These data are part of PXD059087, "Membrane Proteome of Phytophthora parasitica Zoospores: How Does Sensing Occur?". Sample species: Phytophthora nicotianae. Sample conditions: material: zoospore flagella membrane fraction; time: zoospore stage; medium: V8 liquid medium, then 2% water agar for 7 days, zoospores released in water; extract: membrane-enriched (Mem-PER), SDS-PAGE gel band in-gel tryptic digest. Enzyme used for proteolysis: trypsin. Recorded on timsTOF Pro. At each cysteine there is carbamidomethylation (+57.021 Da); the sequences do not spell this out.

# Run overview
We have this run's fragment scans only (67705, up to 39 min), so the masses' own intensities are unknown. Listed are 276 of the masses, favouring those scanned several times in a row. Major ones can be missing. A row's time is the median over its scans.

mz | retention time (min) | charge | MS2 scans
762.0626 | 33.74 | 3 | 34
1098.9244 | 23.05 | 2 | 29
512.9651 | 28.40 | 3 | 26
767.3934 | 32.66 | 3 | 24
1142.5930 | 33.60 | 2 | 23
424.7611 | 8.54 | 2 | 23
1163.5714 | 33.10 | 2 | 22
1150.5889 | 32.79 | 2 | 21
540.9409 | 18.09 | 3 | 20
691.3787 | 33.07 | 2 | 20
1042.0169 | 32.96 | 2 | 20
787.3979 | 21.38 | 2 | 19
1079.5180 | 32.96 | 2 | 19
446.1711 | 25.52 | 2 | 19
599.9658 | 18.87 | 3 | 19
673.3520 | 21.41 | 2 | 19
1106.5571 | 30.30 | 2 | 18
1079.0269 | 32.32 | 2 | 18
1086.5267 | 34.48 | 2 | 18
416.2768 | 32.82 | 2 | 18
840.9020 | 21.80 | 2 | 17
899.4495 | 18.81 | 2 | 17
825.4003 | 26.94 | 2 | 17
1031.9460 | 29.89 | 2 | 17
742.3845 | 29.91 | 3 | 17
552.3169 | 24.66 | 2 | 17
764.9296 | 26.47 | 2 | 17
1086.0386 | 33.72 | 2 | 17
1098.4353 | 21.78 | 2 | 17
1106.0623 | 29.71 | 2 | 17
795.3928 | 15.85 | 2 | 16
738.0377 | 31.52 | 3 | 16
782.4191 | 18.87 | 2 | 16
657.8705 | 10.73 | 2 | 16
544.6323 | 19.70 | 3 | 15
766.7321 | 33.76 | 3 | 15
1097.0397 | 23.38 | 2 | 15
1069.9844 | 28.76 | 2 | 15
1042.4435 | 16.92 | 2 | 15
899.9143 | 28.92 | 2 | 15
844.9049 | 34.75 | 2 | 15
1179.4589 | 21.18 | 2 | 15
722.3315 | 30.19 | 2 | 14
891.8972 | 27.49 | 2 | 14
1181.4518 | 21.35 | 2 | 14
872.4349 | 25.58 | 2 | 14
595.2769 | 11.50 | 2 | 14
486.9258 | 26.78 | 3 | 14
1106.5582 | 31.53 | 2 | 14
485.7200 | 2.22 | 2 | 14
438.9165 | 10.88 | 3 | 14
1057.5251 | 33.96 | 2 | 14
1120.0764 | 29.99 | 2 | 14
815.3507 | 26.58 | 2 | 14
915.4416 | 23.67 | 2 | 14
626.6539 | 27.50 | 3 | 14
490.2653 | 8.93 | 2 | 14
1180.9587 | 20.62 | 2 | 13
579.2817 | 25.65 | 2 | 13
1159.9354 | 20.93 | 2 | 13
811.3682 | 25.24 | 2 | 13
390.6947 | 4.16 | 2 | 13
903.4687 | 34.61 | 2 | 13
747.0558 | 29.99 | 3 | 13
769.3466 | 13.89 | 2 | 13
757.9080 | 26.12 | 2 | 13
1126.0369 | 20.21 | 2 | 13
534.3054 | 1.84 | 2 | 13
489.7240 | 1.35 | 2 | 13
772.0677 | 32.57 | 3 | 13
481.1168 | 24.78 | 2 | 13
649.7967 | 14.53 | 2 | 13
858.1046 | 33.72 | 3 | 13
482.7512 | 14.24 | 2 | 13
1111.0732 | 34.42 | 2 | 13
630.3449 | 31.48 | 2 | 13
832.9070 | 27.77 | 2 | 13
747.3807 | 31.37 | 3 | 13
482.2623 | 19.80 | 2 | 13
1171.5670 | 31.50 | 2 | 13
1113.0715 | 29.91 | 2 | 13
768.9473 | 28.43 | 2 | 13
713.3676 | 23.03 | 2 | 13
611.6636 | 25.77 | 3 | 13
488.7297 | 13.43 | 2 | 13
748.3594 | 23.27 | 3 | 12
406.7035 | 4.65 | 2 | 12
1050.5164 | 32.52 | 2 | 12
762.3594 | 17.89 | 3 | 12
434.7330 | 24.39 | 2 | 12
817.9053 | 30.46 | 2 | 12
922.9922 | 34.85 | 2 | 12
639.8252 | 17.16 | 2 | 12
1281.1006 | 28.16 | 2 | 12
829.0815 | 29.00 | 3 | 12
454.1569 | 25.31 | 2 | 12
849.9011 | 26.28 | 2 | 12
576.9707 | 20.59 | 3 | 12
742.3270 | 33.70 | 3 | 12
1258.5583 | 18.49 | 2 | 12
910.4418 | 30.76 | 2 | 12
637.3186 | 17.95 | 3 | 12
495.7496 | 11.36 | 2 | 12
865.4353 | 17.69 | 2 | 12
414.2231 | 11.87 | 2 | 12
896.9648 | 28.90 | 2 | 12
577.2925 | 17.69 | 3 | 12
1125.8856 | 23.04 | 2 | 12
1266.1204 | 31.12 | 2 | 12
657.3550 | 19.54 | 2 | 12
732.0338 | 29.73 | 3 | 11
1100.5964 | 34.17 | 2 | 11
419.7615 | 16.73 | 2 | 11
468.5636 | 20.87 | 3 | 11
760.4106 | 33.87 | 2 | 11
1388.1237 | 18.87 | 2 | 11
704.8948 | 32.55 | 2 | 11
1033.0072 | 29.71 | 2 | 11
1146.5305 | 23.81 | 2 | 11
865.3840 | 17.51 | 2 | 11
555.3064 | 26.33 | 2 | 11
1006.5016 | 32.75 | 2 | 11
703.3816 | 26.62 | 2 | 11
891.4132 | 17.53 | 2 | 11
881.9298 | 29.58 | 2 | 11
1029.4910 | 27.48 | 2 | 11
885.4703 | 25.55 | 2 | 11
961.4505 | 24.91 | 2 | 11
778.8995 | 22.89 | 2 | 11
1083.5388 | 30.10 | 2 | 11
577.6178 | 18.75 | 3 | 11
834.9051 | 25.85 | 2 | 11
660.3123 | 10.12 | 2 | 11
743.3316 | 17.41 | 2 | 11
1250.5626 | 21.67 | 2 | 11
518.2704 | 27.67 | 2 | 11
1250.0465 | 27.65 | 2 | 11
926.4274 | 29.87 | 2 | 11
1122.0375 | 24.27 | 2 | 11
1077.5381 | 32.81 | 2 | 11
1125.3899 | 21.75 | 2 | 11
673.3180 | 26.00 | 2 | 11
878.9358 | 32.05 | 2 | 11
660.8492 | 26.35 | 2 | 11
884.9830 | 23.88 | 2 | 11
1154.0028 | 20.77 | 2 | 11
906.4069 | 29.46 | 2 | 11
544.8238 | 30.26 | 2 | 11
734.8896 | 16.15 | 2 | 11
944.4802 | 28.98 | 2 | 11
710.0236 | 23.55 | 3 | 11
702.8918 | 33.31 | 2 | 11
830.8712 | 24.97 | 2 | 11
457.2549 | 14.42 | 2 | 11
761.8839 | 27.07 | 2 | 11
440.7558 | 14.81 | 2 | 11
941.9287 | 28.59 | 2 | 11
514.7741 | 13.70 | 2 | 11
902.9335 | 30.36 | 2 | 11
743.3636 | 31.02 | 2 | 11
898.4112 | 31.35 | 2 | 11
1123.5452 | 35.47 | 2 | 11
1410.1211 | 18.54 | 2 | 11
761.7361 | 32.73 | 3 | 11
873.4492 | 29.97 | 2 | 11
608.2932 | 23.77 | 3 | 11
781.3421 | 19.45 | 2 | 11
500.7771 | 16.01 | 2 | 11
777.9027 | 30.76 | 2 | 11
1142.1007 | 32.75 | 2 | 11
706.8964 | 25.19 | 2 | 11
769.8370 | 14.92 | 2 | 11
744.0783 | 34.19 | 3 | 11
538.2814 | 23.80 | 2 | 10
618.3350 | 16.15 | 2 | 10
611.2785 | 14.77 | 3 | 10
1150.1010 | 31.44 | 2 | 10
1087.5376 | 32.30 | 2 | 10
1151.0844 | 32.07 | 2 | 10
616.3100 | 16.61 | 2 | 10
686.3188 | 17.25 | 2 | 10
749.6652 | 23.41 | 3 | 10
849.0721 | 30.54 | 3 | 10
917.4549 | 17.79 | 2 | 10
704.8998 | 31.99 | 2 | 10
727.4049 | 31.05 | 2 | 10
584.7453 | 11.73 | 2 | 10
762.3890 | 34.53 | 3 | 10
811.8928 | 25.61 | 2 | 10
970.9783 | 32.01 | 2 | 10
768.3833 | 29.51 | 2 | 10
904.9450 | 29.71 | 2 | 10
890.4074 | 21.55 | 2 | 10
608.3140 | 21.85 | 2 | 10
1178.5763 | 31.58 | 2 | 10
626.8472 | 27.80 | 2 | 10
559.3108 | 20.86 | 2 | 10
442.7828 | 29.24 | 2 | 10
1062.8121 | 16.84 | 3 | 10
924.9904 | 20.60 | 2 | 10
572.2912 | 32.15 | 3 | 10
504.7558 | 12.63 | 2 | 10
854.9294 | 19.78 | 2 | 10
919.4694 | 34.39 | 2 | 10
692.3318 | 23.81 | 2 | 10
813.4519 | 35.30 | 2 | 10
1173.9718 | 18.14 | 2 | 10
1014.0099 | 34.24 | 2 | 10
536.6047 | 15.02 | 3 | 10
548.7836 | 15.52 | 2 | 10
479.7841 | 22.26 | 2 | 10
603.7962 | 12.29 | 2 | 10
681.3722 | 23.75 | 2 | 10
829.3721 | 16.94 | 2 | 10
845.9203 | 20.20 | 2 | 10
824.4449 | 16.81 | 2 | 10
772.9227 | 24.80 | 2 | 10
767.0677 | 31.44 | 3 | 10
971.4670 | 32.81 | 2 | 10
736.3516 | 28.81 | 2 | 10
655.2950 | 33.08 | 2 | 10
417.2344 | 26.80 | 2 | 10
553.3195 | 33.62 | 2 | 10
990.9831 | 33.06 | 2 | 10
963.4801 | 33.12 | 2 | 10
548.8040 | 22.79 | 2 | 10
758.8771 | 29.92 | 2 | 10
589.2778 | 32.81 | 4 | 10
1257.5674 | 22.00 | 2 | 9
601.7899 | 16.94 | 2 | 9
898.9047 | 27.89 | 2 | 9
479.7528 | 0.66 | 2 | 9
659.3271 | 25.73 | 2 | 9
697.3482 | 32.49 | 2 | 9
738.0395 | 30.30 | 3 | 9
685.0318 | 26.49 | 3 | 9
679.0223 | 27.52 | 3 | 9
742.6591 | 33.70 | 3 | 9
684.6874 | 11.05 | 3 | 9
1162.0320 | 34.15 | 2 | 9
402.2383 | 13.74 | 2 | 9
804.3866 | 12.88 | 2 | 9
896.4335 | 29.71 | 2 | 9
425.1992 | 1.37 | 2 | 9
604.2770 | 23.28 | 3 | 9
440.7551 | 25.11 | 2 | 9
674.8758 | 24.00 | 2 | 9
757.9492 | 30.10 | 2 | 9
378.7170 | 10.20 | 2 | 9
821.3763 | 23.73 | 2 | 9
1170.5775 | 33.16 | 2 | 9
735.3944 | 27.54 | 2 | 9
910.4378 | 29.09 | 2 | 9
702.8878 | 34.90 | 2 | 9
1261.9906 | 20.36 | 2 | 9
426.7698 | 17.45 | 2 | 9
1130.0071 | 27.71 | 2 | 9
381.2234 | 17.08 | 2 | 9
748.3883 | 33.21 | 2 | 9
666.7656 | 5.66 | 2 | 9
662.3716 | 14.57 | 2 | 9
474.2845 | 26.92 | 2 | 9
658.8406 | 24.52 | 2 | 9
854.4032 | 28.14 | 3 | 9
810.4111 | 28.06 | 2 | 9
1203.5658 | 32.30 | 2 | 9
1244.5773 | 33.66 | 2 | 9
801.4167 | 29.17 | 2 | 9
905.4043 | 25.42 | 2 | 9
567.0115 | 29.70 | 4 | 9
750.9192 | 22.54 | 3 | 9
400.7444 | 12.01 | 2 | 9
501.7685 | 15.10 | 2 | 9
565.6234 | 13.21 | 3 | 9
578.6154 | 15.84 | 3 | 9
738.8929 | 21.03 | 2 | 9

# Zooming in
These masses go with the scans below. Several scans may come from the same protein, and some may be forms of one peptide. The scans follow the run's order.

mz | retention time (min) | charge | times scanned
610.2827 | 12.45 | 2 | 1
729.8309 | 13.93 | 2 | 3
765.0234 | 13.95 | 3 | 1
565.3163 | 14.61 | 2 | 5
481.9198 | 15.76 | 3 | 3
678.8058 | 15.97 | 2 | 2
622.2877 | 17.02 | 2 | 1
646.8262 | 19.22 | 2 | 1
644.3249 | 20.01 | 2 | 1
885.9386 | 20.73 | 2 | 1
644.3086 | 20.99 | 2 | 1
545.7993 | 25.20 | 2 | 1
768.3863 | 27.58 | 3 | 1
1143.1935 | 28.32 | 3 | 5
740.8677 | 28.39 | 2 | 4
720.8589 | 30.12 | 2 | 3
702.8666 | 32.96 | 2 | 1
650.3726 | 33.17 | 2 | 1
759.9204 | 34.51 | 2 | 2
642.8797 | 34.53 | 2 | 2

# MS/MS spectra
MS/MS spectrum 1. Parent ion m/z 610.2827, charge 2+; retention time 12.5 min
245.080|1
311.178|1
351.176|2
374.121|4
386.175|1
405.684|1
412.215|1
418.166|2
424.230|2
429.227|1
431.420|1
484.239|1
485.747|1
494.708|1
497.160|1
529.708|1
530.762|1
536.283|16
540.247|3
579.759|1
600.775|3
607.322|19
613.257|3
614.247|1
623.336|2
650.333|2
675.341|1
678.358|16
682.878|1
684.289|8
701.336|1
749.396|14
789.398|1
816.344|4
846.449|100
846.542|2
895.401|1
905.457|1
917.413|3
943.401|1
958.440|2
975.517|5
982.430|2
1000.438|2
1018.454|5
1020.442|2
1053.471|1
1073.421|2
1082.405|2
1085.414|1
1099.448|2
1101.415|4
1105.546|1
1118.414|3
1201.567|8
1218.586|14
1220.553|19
Ions assigned: 536.28 (y4); 607.32 (y5); 678.36 (y6); 749.40 (y7); 846.45 (y8); 245.08 (b2); 374.12 (b3); 613.26 (b6); 684.29 (b7)
Putative peptide: DEEPAAAPYTR
Match confidence: high, 99%

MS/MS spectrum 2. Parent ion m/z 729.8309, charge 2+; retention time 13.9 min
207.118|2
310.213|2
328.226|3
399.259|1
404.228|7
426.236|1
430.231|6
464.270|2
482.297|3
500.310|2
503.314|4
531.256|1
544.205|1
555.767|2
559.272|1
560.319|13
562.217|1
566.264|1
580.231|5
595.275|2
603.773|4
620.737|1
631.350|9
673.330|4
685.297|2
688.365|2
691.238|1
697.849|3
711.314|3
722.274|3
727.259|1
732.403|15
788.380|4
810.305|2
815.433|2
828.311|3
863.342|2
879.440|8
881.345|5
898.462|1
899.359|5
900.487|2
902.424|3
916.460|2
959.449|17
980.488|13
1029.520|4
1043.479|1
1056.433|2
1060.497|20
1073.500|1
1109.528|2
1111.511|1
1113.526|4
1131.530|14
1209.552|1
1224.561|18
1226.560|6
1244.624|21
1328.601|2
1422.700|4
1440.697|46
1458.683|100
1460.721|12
Ions assigned: 404.23 (y4); 560.32 (y6); 631.35 (y7); 732.40 (y8); 879.44 (y9); 980.49 (y10); 1109.53 (y11); 1224.56 (y12); 580.23 (b5); 727.26 (b6); 828.31 (b7); 899.36 (b8); 603.77 (y12-H2O 2+); 562.22 (b5-H2O); 810.31 (b7-H2O); 881.35 (b8-H2O)
Putative peptide: SFDETM[+15.9949]TAGVGTAR
Match confidence: high, 99%

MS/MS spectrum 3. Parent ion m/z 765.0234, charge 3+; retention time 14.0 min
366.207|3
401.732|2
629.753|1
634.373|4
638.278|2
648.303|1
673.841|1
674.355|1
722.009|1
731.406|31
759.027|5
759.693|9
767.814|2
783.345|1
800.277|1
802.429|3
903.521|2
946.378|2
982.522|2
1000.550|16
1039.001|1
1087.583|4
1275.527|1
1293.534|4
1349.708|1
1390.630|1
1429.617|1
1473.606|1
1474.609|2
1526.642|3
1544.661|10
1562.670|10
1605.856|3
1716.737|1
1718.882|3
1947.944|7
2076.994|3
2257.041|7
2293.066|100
Ions assigned: 731.41 (y7); 366.21 (y7 2+); 401.73 (y8 2+); 1000.55 (y10); 1087.58 (y11); 674.36 (y13 2+); 1718.88 (y16); 1947.94 (y18); 2076.99 (y19); 1039.00 (y19 2+); 722.01 (y20 3+); 946.38 (b8); 1293.53 (b11); 1562.67 (b14); 1716.74 (b16); 982.52 (y10-H2O); 800.28 (b7-H2O); 1275.53 (b11-H2O); 1473.61 (b13-H2O); 1474.61 (b13-NH3); 1544.66 (b14-H2O); 759.03 (p-H2O 3+); 2293.07 (p)
Putative peptide: ESEDNNEKPYSPTAPGTSTIR
Match confidence: fairly high, 90%

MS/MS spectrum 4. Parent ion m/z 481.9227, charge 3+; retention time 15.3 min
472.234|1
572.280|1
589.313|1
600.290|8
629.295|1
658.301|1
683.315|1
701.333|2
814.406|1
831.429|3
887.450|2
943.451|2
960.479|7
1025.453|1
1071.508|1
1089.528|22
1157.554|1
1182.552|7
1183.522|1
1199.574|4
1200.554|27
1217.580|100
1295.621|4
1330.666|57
Ions assigned: 589.31 (y4); 831.43 (y6); 960.48 (y7); 1089.53 (y8); 1217.58 (y9); 1330.67 (y10); 572.28 (y4-NH3); 701.33 (y5-NH3); 814.41 (y6-NH3); 943.45 (y7-NH3); 472.23 (y7-NH3 2+); 1071.51 (y8-H2O); 1199.57 (y9-H2O); 1200.55 (y9-NH3); 600.29 (y9-H2O 2+)
Putative peptide: LLQEELEEERR
Match confidence: high, 99%

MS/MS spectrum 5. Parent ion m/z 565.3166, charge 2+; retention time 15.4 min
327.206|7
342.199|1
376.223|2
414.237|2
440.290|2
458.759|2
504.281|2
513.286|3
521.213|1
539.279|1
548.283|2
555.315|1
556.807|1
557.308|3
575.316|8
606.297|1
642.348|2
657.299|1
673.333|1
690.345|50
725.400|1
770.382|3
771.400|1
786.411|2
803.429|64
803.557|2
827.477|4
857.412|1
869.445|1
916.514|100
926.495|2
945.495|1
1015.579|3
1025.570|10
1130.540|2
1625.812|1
Ions assigned: 376.22 (y4); 504.28 (y5); 575.32 (y6); 690.35 (y7); 803.43 (y8); 916.51 (y9); 458.76 (y9 2+); 1015.58 (y10); 327.21 (b3); 440.29 (b4); 555.32 (b5); 557.31 (y6-H2O); 786.41 (y8-NH3); 556.81 (p-NH3 2+)
Putative peptide: NVLIDAQTGAK
Match confidence: high, 99%

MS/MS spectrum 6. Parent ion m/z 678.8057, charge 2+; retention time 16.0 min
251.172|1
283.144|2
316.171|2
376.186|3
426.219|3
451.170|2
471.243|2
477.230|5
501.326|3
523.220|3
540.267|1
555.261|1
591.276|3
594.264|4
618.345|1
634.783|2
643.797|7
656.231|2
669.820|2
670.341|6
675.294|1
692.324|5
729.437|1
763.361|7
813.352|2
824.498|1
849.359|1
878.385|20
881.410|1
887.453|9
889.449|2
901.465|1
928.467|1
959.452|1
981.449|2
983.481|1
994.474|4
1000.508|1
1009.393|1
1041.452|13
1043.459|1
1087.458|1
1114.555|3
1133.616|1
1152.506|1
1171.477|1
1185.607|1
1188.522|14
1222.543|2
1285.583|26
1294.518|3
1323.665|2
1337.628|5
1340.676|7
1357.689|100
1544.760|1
Ions assigned: 376.19 (y4); 477.23 (y5); 591.28 (y6); 692.32 (y7); 763.36 (y8); 878.39 (y9); 1041.45 (y10); 1188.52 (y11); 1285.58 (y12); 316.17 (b3); 594.26 (b5); 981.45 (b9); 675.29 (y7-NH3); 1171.48 (y11-NH3); 634.78 (y12-NH3 2+); 523.22 (int. PFYD)
Putative peptide: APFYDATNTN[+0.9840]GGK
Match confidence: fairly high, 90%

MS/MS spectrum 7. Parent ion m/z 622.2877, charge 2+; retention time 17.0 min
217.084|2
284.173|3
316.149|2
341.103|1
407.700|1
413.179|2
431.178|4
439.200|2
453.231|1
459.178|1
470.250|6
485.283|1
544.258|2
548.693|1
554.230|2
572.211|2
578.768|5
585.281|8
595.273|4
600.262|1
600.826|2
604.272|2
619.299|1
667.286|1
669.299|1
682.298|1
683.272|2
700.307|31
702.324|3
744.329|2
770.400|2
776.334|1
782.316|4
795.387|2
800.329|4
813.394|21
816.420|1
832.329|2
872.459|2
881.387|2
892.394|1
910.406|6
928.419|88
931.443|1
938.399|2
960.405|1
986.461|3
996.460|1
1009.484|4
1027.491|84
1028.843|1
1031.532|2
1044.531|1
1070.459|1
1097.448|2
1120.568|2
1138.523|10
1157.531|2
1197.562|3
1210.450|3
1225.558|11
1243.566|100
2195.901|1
Ions assigned: 284.17 (y2); 470.25 (y3); 585.28 (y4); 700.31 (y5); 813.39 (y6); 928.42 (y7); 1027.49 (y8); 578.77 (y9 2+); 217.08 (b2); 316.15 (b3); 431.18 (b4); 544.26 (b5); 960.41 (b8); 1097.45 (b9); 453.23 (y3-NH3); 682.30 (y5-H2O); 683.27 (y5-NH3); 795.39 (y6-H2O); 910.41 (y7-H2O); 1009.48 (y8-H2O); 1138.52 (y9-H2O); 1243.57 (p)
Putative peptide: SEVDIDDWHK
Match confidence: high, 99%

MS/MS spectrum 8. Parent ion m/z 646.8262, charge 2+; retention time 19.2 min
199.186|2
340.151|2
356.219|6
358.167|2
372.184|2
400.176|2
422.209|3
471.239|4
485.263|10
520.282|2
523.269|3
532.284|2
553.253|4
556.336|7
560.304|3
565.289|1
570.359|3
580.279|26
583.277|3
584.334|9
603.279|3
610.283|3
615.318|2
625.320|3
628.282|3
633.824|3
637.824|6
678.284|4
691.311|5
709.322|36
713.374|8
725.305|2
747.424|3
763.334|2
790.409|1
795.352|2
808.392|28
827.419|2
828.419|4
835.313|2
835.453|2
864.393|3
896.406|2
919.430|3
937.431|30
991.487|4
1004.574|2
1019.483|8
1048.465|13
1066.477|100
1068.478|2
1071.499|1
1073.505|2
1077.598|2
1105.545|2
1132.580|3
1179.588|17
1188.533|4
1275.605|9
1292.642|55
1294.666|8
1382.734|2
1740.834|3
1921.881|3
Ions assigned: 422.21 (y4); 580.28 (y6); 709.32 (y7); 808.39 (y8); 937.43 (y9); 1066.48 (y10); 356.22 (b3); 485.26 (b4); 584.33 (b5); 713.37 (b6); 691.31 (y7-H2O); 919.43 (y9-H2O); 1048.47 (y10-H2O); 1071.50 (b10-H2O); 556.34 (a5); 637.82 (p-H2O 2+); 1292.64 (p)
Putative peptide: LIEEVEGTSMGK
Match confidence: high, 99%

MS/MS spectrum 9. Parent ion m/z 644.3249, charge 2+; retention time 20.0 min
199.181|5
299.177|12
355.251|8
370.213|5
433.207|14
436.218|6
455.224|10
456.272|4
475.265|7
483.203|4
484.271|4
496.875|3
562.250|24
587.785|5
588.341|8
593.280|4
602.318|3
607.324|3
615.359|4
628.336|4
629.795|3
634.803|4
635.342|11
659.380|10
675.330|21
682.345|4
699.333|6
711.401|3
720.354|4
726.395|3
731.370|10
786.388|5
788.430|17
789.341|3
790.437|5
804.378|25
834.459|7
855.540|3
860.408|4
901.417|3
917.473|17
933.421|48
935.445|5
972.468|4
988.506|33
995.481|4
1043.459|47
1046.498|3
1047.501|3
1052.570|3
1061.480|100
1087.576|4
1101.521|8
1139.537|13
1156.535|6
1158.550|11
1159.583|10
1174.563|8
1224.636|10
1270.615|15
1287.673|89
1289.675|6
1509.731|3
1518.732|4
Compared with scan 4, this peptide measures about 156.11 Da lighter. Shifted by that mass: that scan's y4 to 433.21 (y3 here), y6 to 675.33 (y5 here), y7 to 804.38 (y6 here), y8 to 933.42 (y7 here), y9 to 1061.48 (y8 here).
Ions assigned: 433.21 (y3); 562.25 (y4); 675.33 (y5); 804.38 (y6); 933.42 (y7); 1061.48 (y8); 1174.56 (y9); 587.79 (y9 2+); 1043.46 (y8-H2O); 199.18 (a2)
Putative peptide: LLQEELEEER
Match confidence: high, 99%

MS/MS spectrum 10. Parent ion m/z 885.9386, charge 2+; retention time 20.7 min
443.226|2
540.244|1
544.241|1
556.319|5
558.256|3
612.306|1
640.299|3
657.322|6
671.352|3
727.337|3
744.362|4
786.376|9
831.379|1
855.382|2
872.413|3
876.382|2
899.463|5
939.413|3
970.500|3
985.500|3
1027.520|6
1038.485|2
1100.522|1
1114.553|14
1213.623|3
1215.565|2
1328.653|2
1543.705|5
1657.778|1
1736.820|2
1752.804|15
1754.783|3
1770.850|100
Ions assigned: 556.32 (y5); 671.35 (y6); 786.38 (y7); 899.46 (y8); 970.50 (y9); 1027.52 (y10); 1114.55 (y11); 1213.62 (y12); 1328.65 (y13); 1657.78 (y16); 443.23 (b4); 558.26 (b5); 657.32 (b6); 744.36 (b7); 872.41 (b9); 985.50 (b10); 1100.52 (b11); 1215.57 (b12); 540.24 (b5-H2O); 640.30 (b6-NH3); 727.34 (b7-NH3); 855.38 (b9-NH3)
Putative peptide: INNTDVSGAIDDPNAVR
Match confidence: high, 99%

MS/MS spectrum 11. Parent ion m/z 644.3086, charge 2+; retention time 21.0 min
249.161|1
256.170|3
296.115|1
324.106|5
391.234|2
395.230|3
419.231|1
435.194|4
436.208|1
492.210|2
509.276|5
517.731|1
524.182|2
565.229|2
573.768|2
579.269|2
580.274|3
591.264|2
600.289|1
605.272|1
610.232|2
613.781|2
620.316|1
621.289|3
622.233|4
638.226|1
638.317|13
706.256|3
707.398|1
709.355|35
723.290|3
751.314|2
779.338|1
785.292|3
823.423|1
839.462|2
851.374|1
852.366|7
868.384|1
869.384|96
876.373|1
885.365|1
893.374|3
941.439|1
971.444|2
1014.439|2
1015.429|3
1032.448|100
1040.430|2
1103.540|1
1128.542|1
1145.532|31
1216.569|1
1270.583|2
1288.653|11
Ions assigned: 395.23 (y3); 509.28 (y4); 638.32 (y5); 709.36 (y6); 869.38 (y7); 435.19 (y7 2+); 1032.45 (y8); 1145.53 (y9); 1216.57 (y10); 256.17 (b3); 419.23 (b4); 579.27 (b5); 779.34 (b7); 893.37 (b8); 620.32 (y5-H2O); 621.29 (y5-NH3); 851.37 (y7-H2O); 852.37 (y7-NH3); 1014.44 (y8-H2O); 1015.43 (y8-NH3); 391.23 (a4); 492.21 (int. ENFT); 524.18 (int. YCAE)
Putative peptide: AALYCAENFTK
Match confidence: high, 99%

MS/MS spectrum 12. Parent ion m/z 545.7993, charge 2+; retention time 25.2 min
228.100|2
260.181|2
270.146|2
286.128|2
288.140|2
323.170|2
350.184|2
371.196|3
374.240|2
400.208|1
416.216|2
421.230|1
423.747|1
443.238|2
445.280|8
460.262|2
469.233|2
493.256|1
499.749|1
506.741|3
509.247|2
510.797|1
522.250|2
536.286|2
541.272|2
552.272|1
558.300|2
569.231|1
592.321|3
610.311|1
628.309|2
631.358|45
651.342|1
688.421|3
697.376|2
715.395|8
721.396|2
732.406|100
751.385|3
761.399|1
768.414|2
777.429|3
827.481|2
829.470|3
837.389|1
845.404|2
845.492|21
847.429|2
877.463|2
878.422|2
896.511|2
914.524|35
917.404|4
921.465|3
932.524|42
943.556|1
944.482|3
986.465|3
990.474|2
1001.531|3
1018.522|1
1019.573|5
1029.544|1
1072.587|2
Ions assigned: 374.24 (y3); 445.28 (y4); 631.36 (y5); 732.41 (y6); 845.49 (y7); 932.52 (y8); 944.48 (b9); 827.48 (y7-H2O); 914.52 (y8-H2O); 228.10 (b3-H2O); 628.31 (b6-H2O)
Putative peptide: ASSLTWANLK
Match confidence: high, 99%

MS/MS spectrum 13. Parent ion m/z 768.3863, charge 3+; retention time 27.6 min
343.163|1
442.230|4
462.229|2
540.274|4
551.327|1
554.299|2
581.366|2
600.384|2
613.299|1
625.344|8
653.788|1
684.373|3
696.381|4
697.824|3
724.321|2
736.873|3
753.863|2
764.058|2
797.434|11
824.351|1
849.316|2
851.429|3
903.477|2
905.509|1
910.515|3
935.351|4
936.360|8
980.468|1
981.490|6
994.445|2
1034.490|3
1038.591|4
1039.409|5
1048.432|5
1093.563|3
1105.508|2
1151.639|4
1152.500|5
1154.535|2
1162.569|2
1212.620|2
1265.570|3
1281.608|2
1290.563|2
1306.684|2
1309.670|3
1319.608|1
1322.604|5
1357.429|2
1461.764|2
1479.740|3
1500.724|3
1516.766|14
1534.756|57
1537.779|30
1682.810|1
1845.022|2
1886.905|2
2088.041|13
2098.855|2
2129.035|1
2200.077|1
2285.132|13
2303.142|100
Ions assigned: 554.30 (y4); 625.34 (y5); 696.38 (y6); 797.43 (y7); 910.52 (y8); 1151.64 (y11); 2088.04 (y19); 1039.41 (b9); 1152.50 (b10); 1265.57 (b11); 1322.60 (b12); 753.86 (b14 2+); 1886.91 (b18); 2129.04 (b20); 2303.14 (p)
Putative peptide: NTDEENHAQLLGALTAAHIER
Match confidence: high, 99%

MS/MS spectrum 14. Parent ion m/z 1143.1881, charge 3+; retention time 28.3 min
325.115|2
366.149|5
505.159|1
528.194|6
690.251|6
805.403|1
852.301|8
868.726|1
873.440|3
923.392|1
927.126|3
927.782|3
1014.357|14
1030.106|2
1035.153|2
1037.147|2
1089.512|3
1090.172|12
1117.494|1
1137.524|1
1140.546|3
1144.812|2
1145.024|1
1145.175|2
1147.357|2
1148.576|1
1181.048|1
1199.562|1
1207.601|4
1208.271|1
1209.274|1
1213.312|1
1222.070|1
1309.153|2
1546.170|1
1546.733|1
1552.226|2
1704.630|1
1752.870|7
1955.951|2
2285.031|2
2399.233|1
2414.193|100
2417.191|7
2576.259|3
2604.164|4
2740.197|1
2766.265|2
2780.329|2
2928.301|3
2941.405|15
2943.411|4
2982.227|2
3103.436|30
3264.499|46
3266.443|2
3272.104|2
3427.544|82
Ions assigned: -
Putative peptide: unassigned

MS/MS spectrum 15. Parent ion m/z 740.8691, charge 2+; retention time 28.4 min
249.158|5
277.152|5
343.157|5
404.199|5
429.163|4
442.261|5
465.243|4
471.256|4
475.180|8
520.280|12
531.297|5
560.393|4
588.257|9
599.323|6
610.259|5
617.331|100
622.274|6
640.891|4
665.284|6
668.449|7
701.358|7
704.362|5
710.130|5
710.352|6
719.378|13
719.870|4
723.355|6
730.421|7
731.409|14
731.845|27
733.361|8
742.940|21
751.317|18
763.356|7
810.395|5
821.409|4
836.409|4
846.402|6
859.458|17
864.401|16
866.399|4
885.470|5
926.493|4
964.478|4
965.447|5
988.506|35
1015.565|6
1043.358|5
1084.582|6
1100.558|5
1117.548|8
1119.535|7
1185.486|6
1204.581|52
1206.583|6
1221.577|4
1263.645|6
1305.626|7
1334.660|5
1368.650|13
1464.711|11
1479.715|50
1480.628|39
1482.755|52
Ions assigned: 520.28 (y4); 617.33 (y5); 730.42 (y6); 859.46 (y7); 988.51 (y8); 1117.55 (y9); 1204.58 (y10); 277.15 (b2); 622.27 (b5); 751.32 (b6); 864.40 (b7); 599.32 (y5-H2O); 846.40 (b7-H2O); 249.16 (a2); 836.41 (a7)
Putative peptide: LYSEEELPPEFK
Match confidence: high, 99%

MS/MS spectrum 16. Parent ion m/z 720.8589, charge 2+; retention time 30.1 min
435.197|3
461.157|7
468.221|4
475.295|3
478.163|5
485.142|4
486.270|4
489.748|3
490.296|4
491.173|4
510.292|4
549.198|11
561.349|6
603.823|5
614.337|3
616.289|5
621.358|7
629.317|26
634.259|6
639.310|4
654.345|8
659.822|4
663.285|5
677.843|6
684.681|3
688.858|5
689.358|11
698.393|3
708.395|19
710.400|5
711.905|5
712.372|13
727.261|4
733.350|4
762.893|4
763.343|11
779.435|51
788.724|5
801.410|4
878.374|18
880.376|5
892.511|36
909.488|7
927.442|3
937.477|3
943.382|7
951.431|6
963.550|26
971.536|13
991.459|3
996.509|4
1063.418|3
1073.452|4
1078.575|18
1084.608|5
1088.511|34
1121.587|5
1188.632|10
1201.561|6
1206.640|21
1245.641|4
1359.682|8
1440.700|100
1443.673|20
Ions assigned: 490.30 (y4); 708.40 (y6); 779.44 (y7); 892.51 (y8); 963.55 (y9); 1078.58 (y10); 1206.64 (y11); 603.82 (y11 2+); 478.16 (b4); 549.20 (b5); 880.38 (b8); 951.43 (b9); 1188.63 (y11-H2O); 688.86 (p-CH4SO 2+); 1440.70 (p)
Putative peptide: SM[+15.9949]QDALAFATEIK
Match confidence: high, 99%

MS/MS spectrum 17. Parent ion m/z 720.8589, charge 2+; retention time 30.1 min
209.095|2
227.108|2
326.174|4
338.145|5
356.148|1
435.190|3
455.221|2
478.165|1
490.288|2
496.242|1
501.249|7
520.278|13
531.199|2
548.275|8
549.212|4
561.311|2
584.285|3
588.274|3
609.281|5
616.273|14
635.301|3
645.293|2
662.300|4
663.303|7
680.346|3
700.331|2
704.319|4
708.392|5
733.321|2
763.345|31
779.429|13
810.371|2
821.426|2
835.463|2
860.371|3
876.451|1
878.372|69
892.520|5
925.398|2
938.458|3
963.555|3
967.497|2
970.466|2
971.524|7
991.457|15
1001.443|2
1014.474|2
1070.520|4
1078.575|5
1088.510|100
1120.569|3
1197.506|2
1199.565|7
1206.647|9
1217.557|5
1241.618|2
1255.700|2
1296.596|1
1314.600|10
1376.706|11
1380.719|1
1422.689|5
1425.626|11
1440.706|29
Same precursor as scan 16 and at about the same time. The peaks in common include scan 16's b4, y4, y6, y7, y8, y9, y10 and y11.
Ions assigned: 490.29 (y4); 708.39 (y6); 779.43 (y7); 892.52 (y8); 963.56 (y9); 1078.58 (y10); 1206.65 (y11); 478.17 (b4); 733.32 (b7); 1440.71 (p)
Putative peptide: SM[+15.9949]QDALAFATEIK
Match confidence: fairly high, 90%

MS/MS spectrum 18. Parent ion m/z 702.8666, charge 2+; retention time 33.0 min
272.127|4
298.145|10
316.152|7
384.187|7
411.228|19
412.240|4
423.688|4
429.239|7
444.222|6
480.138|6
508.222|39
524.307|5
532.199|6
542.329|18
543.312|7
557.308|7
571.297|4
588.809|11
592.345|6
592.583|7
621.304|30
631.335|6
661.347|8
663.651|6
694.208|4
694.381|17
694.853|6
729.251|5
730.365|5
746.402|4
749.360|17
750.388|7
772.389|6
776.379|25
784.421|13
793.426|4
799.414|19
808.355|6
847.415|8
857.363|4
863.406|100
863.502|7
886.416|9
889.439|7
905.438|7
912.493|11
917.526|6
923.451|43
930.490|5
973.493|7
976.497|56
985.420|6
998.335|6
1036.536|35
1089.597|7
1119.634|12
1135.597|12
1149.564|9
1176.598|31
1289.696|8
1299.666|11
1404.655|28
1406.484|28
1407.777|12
Ions assigned: 508.22 (y4); 621.30 (y5); 749.36 (y6); 863.41 (y7); 976.50 (y8); 1089.60 (y9); 1176.60 (y10); 588.81 (y10 2+); 1289.70 (y11); 316.15 (b3); 429.24 (b4); 542.33 (b5); 784.42 (b7); 444.22 (y4-CH4SO); 557.31 (y5-CH4SO); 799.41 (y7-CH4SO); 423.69 (y7-NH3 2+); 912.49 (y8-CH4SO); 298.15 (b3-H2O); 411.23 (b4-H2O); 524.31 (b5-H2O)
Putative peptide: DISLLNQLGM[+15.9949]ER
Match confidence: high, 99%

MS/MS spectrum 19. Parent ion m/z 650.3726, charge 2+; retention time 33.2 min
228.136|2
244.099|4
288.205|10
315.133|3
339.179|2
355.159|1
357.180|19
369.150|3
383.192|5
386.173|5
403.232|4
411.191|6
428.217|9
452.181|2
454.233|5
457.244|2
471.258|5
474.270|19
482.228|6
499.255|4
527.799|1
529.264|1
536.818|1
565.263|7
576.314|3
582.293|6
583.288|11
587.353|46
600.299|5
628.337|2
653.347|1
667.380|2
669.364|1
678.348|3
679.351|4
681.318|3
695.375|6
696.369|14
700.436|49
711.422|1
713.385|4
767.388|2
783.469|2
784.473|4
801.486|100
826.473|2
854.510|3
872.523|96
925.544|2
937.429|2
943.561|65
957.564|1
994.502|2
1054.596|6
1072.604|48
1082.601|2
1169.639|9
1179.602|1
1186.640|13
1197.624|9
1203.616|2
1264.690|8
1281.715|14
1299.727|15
Ions assigned: 288.21 (y2); 403.23 (y3); 474.27 (y4); 587.35 (y5); 700.44 (y6); 801.49 (y7); 872.52 (y8); 943.56 (y9); 1072.60 (y10); 1186.64 (y11); 228.14 (b2); 357.18 (b3); 428.22 (b4); 499.26 (b5); 600.30 (b6); 713.39 (b7); 826.47 (b8); 457.24 (y4-NH3); 783.47 (y7-H2O); 854.51 (y8-H2O); 925.54 (y9-H2O); 1054.60 (y10-H2O); 527.80 (y10-H2O 2+); 1169.64 (y11-NH3); 411.19 (b4-NH3); 482.23 (b5-NH3); 582.29 (b6-H2O); 695.38 (b7-H2O); 696.37 (b7-NH3); 471.26 (a5); 1299.73 (p); 315.13 (int. NEA)
Putative peptide: LNEAATLLADIR
Match confidence: high, 99%

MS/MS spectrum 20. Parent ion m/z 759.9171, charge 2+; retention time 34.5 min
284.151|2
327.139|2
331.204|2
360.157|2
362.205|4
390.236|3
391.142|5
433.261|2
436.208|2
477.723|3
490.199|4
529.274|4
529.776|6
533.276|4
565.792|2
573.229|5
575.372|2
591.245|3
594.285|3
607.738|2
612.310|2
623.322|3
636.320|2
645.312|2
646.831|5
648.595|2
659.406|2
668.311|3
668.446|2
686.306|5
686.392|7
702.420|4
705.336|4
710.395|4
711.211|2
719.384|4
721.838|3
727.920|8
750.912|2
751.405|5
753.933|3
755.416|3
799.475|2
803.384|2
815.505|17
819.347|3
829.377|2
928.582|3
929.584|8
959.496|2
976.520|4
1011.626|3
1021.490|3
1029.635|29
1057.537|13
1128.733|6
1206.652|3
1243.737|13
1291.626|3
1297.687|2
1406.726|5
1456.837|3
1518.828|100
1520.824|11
Ions assigned: 362.21 (y4); 702.42 (y7); 815.51 (y8); 928.58 (y9); 1029.64 (y10); 1243.74 (y12); 686.39 (y13 2+); 490.20 (b4); 591.25 (b5); 1011.63 (y10-H2O); 573.23 (b5-H2O); 686.31 (b6-H2O); 1297.69 (b12-H2O); 727.92 (p-CH4SO 2+); 750.91 (p-H2O 2+); 751.41 (p-NH3 2+); 1518.83 (p)
Putative peptide: M[+15.9949]QDVTILQLVSAGK
Match confidence: high, 99%

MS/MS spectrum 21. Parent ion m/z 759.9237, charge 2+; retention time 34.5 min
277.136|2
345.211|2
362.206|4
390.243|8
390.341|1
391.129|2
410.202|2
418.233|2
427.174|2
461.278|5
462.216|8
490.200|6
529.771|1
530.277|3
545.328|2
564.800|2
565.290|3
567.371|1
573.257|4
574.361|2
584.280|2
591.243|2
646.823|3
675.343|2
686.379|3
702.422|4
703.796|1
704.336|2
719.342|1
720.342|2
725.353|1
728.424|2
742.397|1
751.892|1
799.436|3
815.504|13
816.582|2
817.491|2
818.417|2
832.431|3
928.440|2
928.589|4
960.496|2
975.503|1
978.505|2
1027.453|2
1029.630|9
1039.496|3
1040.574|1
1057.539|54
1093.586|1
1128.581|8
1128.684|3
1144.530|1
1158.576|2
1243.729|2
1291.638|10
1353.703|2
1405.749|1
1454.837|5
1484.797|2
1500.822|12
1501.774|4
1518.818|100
Same precursor as scan 20 and at about the same time. Shared peaks include that scan's b4, b5, y4, y7, y8, y9, y10 and y12.
Ions assigned: 362.21 (y4); 461.28 (y5); 574.36 (y6); 702.42 (y7); 815.50 (y8); 928.59 (y9); 1029.63 (y10); 1128.68 (y11); 1243.73 (y12); 391.13 (b3); 490.20 (b4); 591.24 (b5); 704.34 (b6); 928.44 (b8-NH3)
Putative peptide: M[+15.9949]QDVTILQLVSAGK
Match confidence: fairly high, 90%

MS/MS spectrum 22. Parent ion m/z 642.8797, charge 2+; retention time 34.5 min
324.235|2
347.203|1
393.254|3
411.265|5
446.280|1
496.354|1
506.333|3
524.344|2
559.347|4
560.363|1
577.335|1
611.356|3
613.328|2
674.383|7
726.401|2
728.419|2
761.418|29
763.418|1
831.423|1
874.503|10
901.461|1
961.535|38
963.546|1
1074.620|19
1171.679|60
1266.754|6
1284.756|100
Ions assigned: 347.20 (y3); 446.28 (y4); 559.35 (y5); 674.38 (y6); 761.42 (y7); 874.50 (y8); 961.54 (y9); 1074.62 (y10); 1171.68 (y11); 411.27 (b4); 524.34 (b5); 726.40 (b7); 577.34 (y11-H2O 2+); 393.25 (b4-H2O); 506.33 (b5-H2O); 496.35 (a5); 1284.76 (p)
Putative peptide: LPISISDIVTAR
Match confidence: high, 99%

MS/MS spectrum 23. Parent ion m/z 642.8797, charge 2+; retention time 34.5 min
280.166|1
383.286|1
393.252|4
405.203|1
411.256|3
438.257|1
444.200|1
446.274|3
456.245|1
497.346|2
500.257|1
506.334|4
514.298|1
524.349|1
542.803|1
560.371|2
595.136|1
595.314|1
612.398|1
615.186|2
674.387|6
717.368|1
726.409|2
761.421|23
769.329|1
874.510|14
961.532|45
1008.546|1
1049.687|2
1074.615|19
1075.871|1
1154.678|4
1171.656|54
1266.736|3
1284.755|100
The same precursor as scan 22 and at about the same time. Recurring here: that scan's b7, y4, y6, y7, y8, y9, y10 and y11.
Ions assigned: 446.27 (y4); 674.39 (y6); 761.42 (y7); 874.51 (y8); 961.53 (y9); 1074.62 (y10); 1171.66 (y11); 411.26 (b4); 524.35 (b5); 726.41 (b7); 393.25 (b4-H2O); 506.33 (b5-H2O); 1284.76 (p)
Putative peptide: LPISISDIVTAR
Match confidence: high, 99%

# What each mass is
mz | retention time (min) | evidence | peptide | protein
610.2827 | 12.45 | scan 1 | DEEPAAAPYTR | Potassium voltage-gated channel subfamily S member 3 (A0A0W8CWU1)
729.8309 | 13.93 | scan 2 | SFDETM[+15.9949]TAGVGTAR | TKL protein kinase (W2N727)
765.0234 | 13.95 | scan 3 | ESEDNNEKPYSPTAPGTSTIR | PH domain-containing protein (W2MVG6)
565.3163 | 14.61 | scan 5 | NVLIDAQTGAK | TKL protein kinase (W2N727)
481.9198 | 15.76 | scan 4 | LLQEELEEERR | PH domain-containing protein (W2MVG6)
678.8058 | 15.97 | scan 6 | APFYDATNTN[+0.9840]GGK | TKL protein kinase (W2N727)
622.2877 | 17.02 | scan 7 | SEVDIDDWHK | PH domain-containing protein (W2MVG6)
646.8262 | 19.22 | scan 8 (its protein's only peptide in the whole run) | LIEEVEGTSMGK | DNA-directed RNA polymerase II 19 kDa polypeptide (W2IVA8) (rests on one peptide)
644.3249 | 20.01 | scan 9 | LLQEELEEER | PH domain-containing protein (W2MVG6)
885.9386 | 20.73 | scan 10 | INNTDVSGAIDDPNAVR | Potassium voltage-gated channel subfamily S member 3 (A0A0W8CWU1)
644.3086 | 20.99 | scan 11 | AALYCAENFTK | HotDog ACOT-type domain-containing protein (W2JXQ4)
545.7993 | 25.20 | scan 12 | ASSLTWANLK | TKL protein kinase (W2N727)
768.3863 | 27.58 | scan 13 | NTDEENHAQLLGALTAAHIER | PH domain-containing protein (W2MVG6)
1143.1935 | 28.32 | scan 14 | unlabelled | -
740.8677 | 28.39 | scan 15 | LYSEEELPPEFK | Transcriptional activator Myb (W2GPK1)
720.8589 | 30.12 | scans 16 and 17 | SM[+15.9949]QDALAFATEIK | TKL protein kinase (W2N727)
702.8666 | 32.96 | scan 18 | DISLLNQLGM[+15.9949]ER | Potassium voltage-gated channel subfamily S member 3 (A0A0W8CWU1)
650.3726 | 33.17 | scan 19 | LNEAATLLADIR | Potassium voltage-gated channel subfamily S member 3 (A0A0W8CWU1)
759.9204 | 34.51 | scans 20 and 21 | M[+15.9949]QDVTILQLVSAGK | TKL protein kinase (W2N727)
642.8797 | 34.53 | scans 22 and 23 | LPISISDIVTAR | HotDog ACOT-type domain-containing protein (W2JXQ4)

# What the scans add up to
- Scans 1, 10, 18 and 19: 4 peptides of Potassium voltage-gated channel subfamily S member 3 (AM587_10009789, A0A0W8CWU1). These scans cover residues 999-1015, 1030-1040, 1063-1074 and 1082-1093 of its 1219 residues.
- Scans 2, 5, 6, 12, 16, 17, 20 and 21: 6 peptides of TKL protein kinase (L914_10293, W2N727). These scans cover residues 464-476, 521-530, 560-570, 581-594 and 627-653 of its 699 residues.
- Scans 3, 4, 7, 9 and 13: 5 peptides of PH domain-containing protein (AM587_10010215, W2MVG6). These scans cover residues 40-60, 182-191, 325-345 and 353-363 of its 394 residues.
- Scans 11, 22 and 23: 2 peptides of HotDog ACOT-type domain-containing protein (L917_21367, W2JXQ4). These scans cover residues 238-248 and 264-275 of its 393 residues.